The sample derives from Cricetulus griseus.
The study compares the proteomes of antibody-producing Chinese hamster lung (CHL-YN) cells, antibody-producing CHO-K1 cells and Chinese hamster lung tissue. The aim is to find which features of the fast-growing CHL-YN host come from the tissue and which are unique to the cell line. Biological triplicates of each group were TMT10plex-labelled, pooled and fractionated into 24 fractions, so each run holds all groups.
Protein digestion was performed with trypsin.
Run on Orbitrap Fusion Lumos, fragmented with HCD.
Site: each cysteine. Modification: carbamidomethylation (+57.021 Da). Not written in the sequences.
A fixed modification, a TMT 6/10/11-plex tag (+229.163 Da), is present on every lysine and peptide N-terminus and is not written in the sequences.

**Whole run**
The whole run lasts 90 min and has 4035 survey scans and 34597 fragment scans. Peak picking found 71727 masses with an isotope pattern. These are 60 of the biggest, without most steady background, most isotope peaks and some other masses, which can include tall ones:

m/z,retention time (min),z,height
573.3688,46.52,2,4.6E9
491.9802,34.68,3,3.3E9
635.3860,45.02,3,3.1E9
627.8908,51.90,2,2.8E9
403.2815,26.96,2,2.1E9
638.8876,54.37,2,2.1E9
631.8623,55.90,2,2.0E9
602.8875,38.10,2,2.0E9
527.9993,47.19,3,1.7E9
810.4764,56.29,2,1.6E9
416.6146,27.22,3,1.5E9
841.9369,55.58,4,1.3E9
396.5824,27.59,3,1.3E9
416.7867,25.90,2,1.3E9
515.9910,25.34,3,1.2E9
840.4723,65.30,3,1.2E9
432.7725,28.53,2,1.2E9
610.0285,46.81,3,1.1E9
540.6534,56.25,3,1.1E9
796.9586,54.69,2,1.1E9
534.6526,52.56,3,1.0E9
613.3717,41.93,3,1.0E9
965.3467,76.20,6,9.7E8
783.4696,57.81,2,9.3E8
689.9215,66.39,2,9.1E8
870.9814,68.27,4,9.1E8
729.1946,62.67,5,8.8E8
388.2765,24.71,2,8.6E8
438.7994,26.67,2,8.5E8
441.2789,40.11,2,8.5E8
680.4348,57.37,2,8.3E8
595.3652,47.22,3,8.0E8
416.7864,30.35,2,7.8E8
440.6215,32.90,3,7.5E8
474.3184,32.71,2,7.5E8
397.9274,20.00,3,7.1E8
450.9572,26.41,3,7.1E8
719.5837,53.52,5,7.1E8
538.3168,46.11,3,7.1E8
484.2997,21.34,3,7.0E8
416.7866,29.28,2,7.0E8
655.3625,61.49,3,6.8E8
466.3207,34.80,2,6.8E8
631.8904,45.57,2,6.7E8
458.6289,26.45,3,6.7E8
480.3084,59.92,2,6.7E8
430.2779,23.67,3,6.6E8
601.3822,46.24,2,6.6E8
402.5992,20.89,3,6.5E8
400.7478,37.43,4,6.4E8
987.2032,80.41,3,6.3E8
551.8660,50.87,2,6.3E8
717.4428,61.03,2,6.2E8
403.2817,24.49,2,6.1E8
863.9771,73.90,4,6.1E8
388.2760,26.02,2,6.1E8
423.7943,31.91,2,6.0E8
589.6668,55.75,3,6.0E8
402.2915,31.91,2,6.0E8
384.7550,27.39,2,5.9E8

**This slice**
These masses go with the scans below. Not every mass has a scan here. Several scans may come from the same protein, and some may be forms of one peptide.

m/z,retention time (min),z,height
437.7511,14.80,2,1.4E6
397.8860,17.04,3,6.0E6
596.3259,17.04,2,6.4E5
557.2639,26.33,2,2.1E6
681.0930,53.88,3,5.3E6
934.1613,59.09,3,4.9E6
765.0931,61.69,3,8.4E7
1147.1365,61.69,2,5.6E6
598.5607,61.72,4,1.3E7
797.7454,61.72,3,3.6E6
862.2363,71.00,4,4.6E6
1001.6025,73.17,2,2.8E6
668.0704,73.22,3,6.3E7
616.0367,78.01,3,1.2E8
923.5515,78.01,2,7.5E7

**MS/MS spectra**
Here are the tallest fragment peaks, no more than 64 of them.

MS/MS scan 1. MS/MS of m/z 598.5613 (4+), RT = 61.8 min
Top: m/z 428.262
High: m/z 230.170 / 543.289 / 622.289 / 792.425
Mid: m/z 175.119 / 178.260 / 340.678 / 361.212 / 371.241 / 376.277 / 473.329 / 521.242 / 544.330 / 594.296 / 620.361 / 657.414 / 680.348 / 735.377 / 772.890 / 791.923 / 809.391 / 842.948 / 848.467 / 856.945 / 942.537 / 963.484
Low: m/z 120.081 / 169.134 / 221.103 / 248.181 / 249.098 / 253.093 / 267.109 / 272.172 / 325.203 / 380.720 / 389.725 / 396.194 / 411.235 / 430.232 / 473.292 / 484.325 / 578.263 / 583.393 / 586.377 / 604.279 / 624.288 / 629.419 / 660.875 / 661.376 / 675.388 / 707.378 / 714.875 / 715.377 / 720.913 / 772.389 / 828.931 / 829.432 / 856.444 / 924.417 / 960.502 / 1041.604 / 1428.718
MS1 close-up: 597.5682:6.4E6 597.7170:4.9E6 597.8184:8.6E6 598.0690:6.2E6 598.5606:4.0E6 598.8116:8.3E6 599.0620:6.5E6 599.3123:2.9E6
Assignment: MCTLIDKFDEHDGPVR (near certain, 99%)
Ions assigned:
120.08	immonium F
175.12	y1
230.17	whole tag
249.10	int(EH-H2O)
253.09	int(HD)
267.11	int(EH)
340.68	y6(2+)
361.21	b1
371.24	y3
396.19	y7-H2O(2+)
411.24	y4-NH3
428.26	y4
473.29	int(DK)
521.24	b2
543.29	y5
586.38	int(IDK)
604.28	b3-H2O
620.36	int(DKF)
622.29	b3
660.88	b7(2+)
661.38	b7(2+)+i
680.35	y6
707.38	a4
714.88	y10(2+)
735.38	b4
772.39	y11(2+)
772.89	y11(2+)+i
791.92	b9(2+)
809.39	y7
828.93	y12(2+)
856.44	b10(2+)
924.42	y8
963.48	b6

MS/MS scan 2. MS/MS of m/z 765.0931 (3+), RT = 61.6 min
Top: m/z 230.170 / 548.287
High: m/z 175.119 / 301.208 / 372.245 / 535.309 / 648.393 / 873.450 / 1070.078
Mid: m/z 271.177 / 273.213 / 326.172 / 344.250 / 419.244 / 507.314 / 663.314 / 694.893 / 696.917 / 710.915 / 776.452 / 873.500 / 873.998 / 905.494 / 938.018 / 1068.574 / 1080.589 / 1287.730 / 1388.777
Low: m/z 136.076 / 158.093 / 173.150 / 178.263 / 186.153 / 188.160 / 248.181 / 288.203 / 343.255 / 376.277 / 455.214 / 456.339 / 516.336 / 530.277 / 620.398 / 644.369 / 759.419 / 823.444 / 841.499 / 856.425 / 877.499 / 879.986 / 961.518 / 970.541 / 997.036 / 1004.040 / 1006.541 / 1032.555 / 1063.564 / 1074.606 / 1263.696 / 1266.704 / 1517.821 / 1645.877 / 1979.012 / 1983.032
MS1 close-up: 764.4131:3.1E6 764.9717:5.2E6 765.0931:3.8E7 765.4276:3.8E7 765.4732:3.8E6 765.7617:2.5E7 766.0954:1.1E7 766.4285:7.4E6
Assignment: AAYLQETGKPLDEMLR (near certain, 99%)
Ions assigned:
136.08	immonium Y
158.09	y1-NH3
175.12	y1
230.17	whole tag
271.18	y2-NH3
273.21	a1
288.20	y2
301.21	b1
326.17	int(PLD)
344.25	a2
372.25	b2
419.24	y3
455.21	int(PLDE)
507.31	a3
516.34	int(TGK)
530.28	y4-H2O
535.31	b3
548.29	y4
620.40	a4
644.37	y9(2+)
648.39	b4
663.31	y5
694.89	y10(2+)
710.92	b9(2+)
759.42	y11(2+)
776.45	b5
823.44	y12(2+)
856.43	y7-NH3
873.45	y7
873.50	b12(2+)
874.00	b12(2+)+i
877.50	a6
879.99	y13(2+)
905.49	b6
938.02	b13(2+)
961.52	y14(2+)
997.04	y15(2+)
1006.54	b7
1063.56	b8
1287.73	y9
1388.78	y10
1517.82	y11
1645.88	y12

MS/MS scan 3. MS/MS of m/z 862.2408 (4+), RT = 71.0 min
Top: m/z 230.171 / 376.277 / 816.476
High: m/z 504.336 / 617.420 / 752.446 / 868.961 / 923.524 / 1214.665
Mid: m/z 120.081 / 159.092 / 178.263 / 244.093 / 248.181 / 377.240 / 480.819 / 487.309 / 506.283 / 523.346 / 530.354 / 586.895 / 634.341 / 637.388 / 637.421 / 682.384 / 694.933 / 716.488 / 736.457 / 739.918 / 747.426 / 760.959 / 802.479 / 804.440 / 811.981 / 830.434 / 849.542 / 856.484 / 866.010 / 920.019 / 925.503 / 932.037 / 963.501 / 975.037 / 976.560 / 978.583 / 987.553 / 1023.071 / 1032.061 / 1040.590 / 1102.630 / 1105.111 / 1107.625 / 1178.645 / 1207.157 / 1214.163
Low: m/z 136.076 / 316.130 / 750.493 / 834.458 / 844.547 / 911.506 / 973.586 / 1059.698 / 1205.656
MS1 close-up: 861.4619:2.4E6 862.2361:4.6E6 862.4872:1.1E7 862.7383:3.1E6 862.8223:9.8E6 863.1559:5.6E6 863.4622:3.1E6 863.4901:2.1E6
Assignment: YKPIVLTDDQVDQALWEEQVLQK (very likely, 90%)
Ions assigned:
136.08	immonium Y
159.09	immonium W
230.17	whole tag
244.09	int(DQ)
316.13	int(WE)
376.28	y1
480.82	b4(2+)
487.31	y2-NH3
504.34	y2
530.35	b5(2+)
586.90	b6(2+)
617.42	y3
637.42	b7(2+)
694.93	b8(2+)
716.49	y4
750.49	b2
752.45	b9(2+)
816.48	b10(2+)
844.55	y5
866.01	b11(2+)
923.52	b12(2+)
973.59	y6
987.55	b13(2+)
1023.07	b14(2+)
1059.70	b5
1102.63	y7

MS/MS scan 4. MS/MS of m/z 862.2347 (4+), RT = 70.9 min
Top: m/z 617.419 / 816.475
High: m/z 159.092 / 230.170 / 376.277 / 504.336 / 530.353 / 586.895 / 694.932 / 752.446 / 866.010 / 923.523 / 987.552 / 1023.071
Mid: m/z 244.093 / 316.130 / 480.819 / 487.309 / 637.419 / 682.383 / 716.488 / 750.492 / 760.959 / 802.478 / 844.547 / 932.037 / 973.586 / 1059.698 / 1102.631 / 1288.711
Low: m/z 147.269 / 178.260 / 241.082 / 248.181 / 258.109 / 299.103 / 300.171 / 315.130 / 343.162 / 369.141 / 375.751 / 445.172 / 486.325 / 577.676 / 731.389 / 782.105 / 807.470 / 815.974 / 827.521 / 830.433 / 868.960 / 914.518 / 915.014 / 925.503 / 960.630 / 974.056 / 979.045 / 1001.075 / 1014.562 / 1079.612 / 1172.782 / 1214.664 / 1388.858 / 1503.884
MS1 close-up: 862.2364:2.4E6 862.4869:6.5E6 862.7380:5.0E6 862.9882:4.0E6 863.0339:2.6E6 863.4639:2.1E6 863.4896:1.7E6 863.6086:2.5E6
The same precursor as scan 3 and at about the same time. Recurring here: scan 3's b14(2+), y1, y2, y3, y4, y5, y6 and y7.
Assignment: YKPIVLTDDQVDQALWEEQVLQK (near certain, 99%)
Ions assigned:
159.09	immonium W
230.17	whole tag
244.09	int(DQ)
258.11	int(EQ)
300.17	int(LW)
315.13	int(DQA)
316.13	int(WE)
343.16	int(DQV)
375.75	b2(2+)
376.28	y1
445.17	int(WEE)
480.82	b4(2+)
486.33	y2-H2O
487.31	y2-NH3
504.34	y2
530.35	b5(2+)
586.90	b6(2+)
617.42	y3
637.42	b7(2+)
694.93	b8(2+)
716.49	y4
750.49	b2
752.45	b9(2+)
807.47	b10-H2O(2+)
816.48	b10(2+)
827.52	y5-NH3
844.55	y5
866.01	b11(2+)
914.52	b12-H2O(2+)
915.01	b12-NH3(2+)
923.52	b12(2+)
960.63	b4
973.59	y6
979.05	b13-NH3(2+)
987.55	b13(2+)
1014.56	b14-NH3(2+)
1023.07	b14(2+)
1059.70	b5
1079.61	b15(2+)
1102.63	y7
1172.78	b6
1288.71	y8
1388.86	b8
1503.88	b9

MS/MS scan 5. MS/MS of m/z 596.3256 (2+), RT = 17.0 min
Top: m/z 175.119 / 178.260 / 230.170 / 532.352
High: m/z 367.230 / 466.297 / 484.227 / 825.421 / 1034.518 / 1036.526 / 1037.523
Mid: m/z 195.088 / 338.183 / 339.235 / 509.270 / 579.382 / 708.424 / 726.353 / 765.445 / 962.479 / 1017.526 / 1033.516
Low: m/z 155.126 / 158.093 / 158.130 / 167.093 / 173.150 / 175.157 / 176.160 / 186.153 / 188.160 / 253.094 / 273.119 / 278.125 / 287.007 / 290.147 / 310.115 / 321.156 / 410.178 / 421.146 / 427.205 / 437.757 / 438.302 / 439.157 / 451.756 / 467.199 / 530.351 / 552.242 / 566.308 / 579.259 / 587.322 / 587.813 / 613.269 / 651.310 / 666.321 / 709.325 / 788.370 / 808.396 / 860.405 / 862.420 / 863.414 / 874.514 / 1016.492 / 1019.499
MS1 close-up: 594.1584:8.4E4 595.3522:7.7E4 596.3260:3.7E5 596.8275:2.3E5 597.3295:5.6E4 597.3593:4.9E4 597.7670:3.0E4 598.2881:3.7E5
Assignment: HVLEGHDR (near certain, 99%)
Ions assigned:
158.09	y1-NH3
167.09	int(GH-CO)
175.12	y1
195.09	int(GH)
230.17	whole tag
253.09	int(HD)
273.12	y2-NH3
290.15	y2
310.12	int(GHD)
339.24	a1
367.23	b1
410.18	y3-NH3
427.21	y3
438.30	a2
439.16	int(EGHD)
451.76	b6(2+)
466.30	b2
467.20	y4-NH3
484.23	y4
509.27	b7(2+)
579.38	b3
587.32	prec-H2O(2+)
587.81	prec-NH3(2+)
613.27	y5
708.42	b4
709.33	y6-NH3
726.35	y6
765.45	b5
808.40	y7-NH3
825.42	y7
1017.53	b7

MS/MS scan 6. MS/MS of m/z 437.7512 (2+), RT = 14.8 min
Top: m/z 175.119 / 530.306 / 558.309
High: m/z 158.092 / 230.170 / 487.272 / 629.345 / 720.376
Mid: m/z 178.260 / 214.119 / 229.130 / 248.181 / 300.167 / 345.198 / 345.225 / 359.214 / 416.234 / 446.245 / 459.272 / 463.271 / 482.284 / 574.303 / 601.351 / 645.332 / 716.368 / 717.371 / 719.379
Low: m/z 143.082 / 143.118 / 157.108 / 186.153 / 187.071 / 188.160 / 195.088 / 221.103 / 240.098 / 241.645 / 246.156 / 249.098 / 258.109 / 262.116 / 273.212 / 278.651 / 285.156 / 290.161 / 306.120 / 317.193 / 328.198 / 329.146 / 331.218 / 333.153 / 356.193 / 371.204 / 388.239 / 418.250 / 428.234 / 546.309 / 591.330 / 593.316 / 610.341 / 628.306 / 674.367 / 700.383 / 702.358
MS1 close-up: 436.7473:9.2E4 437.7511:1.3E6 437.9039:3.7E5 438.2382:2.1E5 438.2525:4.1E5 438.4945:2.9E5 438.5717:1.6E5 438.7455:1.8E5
Assignment: DAAAAAR (near certain, 99%)
Ions assigned:
143.08	int(AA)
157.11	y1-H2O
158.09	y1-NH3
175.12	y1
214.12	int(AAA)
229.13	y2-NH3
230.17	whole tag
246.16	y2
285.16	int(AAAA)
300.17	y3-NH3
317.19	y3
345.20	b1
371.20	y4-NH3
388.24	a2
416.23	b2
459.27	y5
487.27	b3
530.31	y6
558.31	b4
601.35	a5
629.35	b5
700.38	b6
Looks chimeric with: ESQQQHGLR, 3+, precursor 437.90. Ions: y3 345.23, b2 446.25, y4 482.28, b3 574.30, y5 610.34, b4 702.36

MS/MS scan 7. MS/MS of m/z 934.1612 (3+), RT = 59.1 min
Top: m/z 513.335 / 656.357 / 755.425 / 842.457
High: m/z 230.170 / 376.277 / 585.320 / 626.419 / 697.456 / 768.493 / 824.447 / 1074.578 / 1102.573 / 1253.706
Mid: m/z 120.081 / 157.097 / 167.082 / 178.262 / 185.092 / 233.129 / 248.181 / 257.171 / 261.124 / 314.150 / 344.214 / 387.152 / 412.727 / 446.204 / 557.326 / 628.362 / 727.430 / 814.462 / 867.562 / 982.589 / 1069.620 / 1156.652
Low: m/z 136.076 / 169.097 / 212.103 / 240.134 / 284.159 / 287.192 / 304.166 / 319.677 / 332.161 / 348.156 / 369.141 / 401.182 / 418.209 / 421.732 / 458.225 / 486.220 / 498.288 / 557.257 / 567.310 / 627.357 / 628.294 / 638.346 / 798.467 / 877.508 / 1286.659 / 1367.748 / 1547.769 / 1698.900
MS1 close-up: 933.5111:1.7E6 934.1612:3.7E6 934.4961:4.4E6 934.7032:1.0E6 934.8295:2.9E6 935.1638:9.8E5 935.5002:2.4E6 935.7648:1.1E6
Assignment: GGPGSAVSPYPSFNPSSDVAALHK (near certain, 99%)
Ions assigned:
120.08	immonium F
136.08	immonium Y
157.10	int(SP-CO)
167.08	int(SP-H2O)
185.09	int(SP)
212.10	int(NP)
230.17	whole tag
233.13	int(PY-CO)
257.17	y2(2+)
261.12	int(PY)
284.16	int(VSP)
287.19	b1
314.15	int(PSF-H2O)
332.16	int(PSF)
344.21	b2
348.16	int(SPY)
376.28	y1
387.15	int(PSSD)
446.20	int(PSFN)
486.22	int(PSSDV)
498.29	b4
513.34	y2
557.26	int(PSSDVA)
557.33	a5
567.31	b5-H2O
585.32	b5
626.42	y3
627.36	y10(2+)
628.36	a6
638.35	b6-H2O
656.36	b6
697.46	y4
727.43	a7
755.43	b7
768.49	y5
814.46	a8
824.45	b8-H2O
842.46	b8
867.56	y6
982.59	y7
1069.62	y8
1074.58	a10
1102.57	b10
1156.65	y9
1253.71	y10
1286.66	b12
1367.75	y11
1547.77	b14
1698.90	y14

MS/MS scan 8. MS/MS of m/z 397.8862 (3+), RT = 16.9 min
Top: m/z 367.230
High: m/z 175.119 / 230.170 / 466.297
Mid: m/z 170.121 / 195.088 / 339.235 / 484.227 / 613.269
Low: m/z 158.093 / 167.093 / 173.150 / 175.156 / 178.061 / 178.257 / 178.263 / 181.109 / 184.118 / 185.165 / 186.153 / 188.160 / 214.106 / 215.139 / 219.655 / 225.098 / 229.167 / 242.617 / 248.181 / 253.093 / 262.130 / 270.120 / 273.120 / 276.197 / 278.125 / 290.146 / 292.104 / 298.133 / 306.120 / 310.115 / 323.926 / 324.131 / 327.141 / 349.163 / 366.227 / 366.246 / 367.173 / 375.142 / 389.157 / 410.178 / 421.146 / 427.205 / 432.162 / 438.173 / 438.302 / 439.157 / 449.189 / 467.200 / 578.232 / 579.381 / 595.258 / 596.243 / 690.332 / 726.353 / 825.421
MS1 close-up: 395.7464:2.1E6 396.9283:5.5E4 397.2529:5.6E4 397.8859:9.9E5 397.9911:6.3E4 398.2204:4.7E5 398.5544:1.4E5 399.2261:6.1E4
The same neutral mass as scan 5, at another charge and at about the same time. Shared peaks include scan 5's b3, y1, y2, y3, y4, y5, y6 and y7.
Assignment: HVLEGHDR (near certain, 99%)
Ions assigned:
158.09	y1-NH3
167.09	int(GH-CO)
175.12	y1
184.12	b1(2+)
195.09	int(GH)
214.11	y3(2+)
225.10	int(HD-CO)
230.17	whole tag
242.62	y4(2+)
253.09	int(HD)
273.12	y2-NH3
290.15	y2
298.13	y5-H2O(2+)
306.12	int(EGH-H2O)
310.12	int(GHD)
324.13	int(EGH)
339.24	a1
367.23	b1
410.18	y3-NH3
427.21	y3
438.30	a2
439.16	int(EGHD)
466.30	b2
467.20	y4-NH3
484.23	y4
579.38	b3
595.26	y5-H2O
596.24	y5-NH3
613.27	y5
726.35	y6
825.42	y7

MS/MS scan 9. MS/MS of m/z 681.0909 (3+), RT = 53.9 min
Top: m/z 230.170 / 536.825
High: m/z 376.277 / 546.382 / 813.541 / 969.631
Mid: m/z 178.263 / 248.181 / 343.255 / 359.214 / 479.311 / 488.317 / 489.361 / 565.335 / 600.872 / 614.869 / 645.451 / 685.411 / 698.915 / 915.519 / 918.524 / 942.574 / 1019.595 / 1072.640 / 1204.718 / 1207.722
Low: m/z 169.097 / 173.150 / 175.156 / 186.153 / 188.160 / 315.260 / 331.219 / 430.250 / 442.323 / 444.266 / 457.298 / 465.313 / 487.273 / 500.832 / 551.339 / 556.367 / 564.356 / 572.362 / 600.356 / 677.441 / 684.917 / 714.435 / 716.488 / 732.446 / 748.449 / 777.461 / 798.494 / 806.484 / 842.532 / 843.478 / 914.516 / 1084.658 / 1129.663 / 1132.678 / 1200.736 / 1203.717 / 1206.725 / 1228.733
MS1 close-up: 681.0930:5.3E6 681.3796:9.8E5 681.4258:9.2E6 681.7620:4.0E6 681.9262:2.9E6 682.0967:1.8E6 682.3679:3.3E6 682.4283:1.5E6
Assignment: EAGLKN[Deamidated]GVPAVGLK (near certain, 99%)
Ions assigned:
169.10	int(PA)
230.17	whole tag
331.22	a1
359.21	b1
376.28	y1
430.25	b2
479.31	b5(2+)
487.27	b3
489.36	y2
536.83	b6(2+)
546.38	y3
565.34	b7(2+)
572.36	a4
600.36	b4
614.87	b8(2+)
645.45	y4
698.92	b10(2+)
716.49	y5
748.45	b11(2+)
813.54	y6
969.63	y8
1072.64	b6
1084.66	y9
1129.66	b7
1200.74	a8
1228.73	b8

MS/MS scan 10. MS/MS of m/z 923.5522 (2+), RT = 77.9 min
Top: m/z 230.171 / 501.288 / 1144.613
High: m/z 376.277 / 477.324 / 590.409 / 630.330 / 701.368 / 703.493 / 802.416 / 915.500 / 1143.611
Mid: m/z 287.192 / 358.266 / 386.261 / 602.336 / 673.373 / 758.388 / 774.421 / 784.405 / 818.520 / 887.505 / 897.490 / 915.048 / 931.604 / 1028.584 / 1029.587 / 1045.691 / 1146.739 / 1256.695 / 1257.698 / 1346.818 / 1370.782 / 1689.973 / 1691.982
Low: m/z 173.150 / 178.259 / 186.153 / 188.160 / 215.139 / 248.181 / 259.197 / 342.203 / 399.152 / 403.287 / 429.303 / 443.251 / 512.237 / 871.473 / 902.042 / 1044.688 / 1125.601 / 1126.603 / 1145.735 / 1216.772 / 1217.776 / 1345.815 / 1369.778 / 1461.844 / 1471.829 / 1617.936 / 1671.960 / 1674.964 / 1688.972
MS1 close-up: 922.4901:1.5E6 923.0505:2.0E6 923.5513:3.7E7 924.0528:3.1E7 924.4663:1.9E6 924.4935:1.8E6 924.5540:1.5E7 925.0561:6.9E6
Assignment: GVDEATIIDILTK (near certain, 99%)
Ions assigned:
215.14	int(TI)
230.17	whole tag
259.20	a1
287.19	b1
342.20	int(IID)
358.27	a2
376.28	y1
386.26	b2
443.25	int(TIID)
477.32	y2
501.29	b3
590.41	y3
602.34	a4
630.33	b4
673.37	a5
701.37	b5
703.49	y4
774.42	a6
784.41	b6-H2O
802.42	b6
818.52	y5
887.51	a7
897.49	b7-H2O
915.50	b7
931.60	y6
1028.58	b8
1029.59	b8+i
1044.69	y7
1045.69	y7+i
1125.60	b9-H2O
1126.60	b9-H2O+i
1143.61	b9
1145.74	y8
1216.77	y9
1256.70	b10
1345.82	y10
1369.78	b11

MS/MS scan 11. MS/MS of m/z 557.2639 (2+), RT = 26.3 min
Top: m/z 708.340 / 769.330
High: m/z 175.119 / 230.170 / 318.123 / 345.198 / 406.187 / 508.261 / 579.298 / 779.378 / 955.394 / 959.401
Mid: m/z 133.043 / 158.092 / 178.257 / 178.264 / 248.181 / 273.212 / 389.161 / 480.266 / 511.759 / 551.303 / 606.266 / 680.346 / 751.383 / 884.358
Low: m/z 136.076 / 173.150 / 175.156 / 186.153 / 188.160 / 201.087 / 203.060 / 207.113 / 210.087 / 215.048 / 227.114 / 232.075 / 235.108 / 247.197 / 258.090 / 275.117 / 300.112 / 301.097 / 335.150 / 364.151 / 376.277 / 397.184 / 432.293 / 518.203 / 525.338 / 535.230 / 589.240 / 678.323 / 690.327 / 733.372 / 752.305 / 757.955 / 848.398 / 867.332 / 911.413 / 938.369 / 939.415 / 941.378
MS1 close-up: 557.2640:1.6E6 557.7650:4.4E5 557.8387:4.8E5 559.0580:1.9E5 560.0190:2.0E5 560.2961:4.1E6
Assignment: DYAEACR (near certain, 99%)
Ions assigned:
133.04	immonium C(cam)
136.08	immonium Y
158.09	y1-NH3
175.12	y1
201.09	int(AE)
207.11	int(YA-CO)
230.17	whole tag
232.08	int(AC)
235.11	int(YA)
318.12	y2-NH3
335.15	y2
345.20	b1
364.15	int(YAE)
389.16	y3-NH3
406.19	y3
480.27	a2
508.26	b2
518.20	y4-NH3
535.23	y4
551.30	a3
579.30	b3
589.24	y5-NH3
606.27	y5
680.35	a4
690.33	b4-H2O
708.34	b4
751.38	a5
752.31	y6-NH3
769.33	y6
779.38	b5
911.41	a6
939.42	b6

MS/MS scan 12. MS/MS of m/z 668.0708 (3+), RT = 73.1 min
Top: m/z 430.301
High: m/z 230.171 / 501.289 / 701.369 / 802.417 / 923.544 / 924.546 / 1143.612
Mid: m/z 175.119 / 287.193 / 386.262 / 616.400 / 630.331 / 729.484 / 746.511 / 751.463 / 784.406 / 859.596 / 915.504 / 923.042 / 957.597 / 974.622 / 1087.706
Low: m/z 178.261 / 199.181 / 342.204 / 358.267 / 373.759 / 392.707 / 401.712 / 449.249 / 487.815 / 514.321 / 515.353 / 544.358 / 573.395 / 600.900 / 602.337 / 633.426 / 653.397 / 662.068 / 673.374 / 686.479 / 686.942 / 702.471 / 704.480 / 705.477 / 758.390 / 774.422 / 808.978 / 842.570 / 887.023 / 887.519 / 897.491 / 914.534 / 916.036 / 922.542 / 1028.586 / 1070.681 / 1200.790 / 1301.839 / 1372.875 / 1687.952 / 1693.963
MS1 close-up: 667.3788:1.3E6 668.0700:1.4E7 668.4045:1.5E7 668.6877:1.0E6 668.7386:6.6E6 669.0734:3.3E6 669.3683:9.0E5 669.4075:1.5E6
Against scan 10, this peptide measures about 156.10 Da heavier. Shared peaks include scan 10's b2, b3, b4, b5, b6, b7, b8 and b9. Shifted by that mass: scan 10's y2 to 633.43 (y3 here), y3 to 746.51 (y4 here), y4 to 859.60 (y5 here), y5 to 974.62 (y6 here), y6 to 1087.71 (y7 here).
Assignment: GVDEATIIDILTKR (near certain, 99%)
Ions assigned:
175.12	y1
230.17	whole tag
287.19	b1
342.20	int(IID)
358.27	a2
373.76	y4(2+)
386.26	b2
430.30	y5(2+)
487.82	y6(2+)
501.29	b3
515.35	y2-NH3
544.36	y7(2+)
600.90	y8(2+)
602.34	a4
616.40	y3-NH3
630.33	b4
633.43	y3
662.07	prec-H2O(3+)
673.37	a5
686.94	y10(2+)
701.37	b5
729.48	y4-NH3
746.51	y4
751.46	y11(2+)
774.42	a6
784.41	b6-H2O
802.42	b6
808.98	y12(2+)
842.57	y5-NH3
859.60	y5
897.49	b7-H2O
915.50	b7
957.60	y6-NH3
974.62	y6
1028.59	b8
1070.68	y7-NH3
1087.71	y7
1143.61	b9
1200.79	y8
1301.84	y9
1372.88	y10

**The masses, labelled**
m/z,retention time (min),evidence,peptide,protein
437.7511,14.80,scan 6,DAAAAAR,Timm29
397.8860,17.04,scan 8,HVLEGHDR,Copa
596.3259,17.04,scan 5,HVLEGHDR,Copa
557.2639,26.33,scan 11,DYAEACR,Timm29
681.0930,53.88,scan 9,EAGLKN[Deamidated]GVPAVGLK,Copa
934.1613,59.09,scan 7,GGPGSAVSPYPSFNPSSDVAALHK,Anxa1
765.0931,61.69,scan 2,AAYLQETGKPLDEMLR,Anxa1
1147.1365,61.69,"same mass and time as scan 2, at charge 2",AAYLQETGKPLDEMLR,Anxa1
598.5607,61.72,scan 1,MCTLIDKFDEHDGPVR,Copa
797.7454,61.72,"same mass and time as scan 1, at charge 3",MCTLIDKFDEHDGPVR,Copa
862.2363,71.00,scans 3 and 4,YKPIVLTDDQVDQALWEEQVLQK,Timm29
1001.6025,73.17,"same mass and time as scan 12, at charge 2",GVDEATIIDILTKR,Anxa1
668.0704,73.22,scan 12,GVDEATIIDILTKR,Anxa1
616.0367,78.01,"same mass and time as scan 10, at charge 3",GVDEATIIDILTK,Anxa1
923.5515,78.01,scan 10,GVDEATIIDILTK,Anxa1

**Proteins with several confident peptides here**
- Scans 1, 5, 8 and 9: 3 peptides of Coatomer subunit alpha (Copa, G3H7Y0). These scans cover residues 40-55, 199-206 and 989-1002 of its 1224 residues.
- Scans 2, 7, 10 and 12: 4 peptides of Annexin (Anxa1, G3I5L3). These scans cover residues 30-53, 59-72 and 82-97 of its 346 residues.
- Scans 3, 4, 6 and 11: 3 peptides of Mitochondrial import inner membrane translocase subunit Tim29 isoform X2 (Timm29, A0A9J7FSX0). These scans cover residues 59-72 and 235-257 of its 278 residues.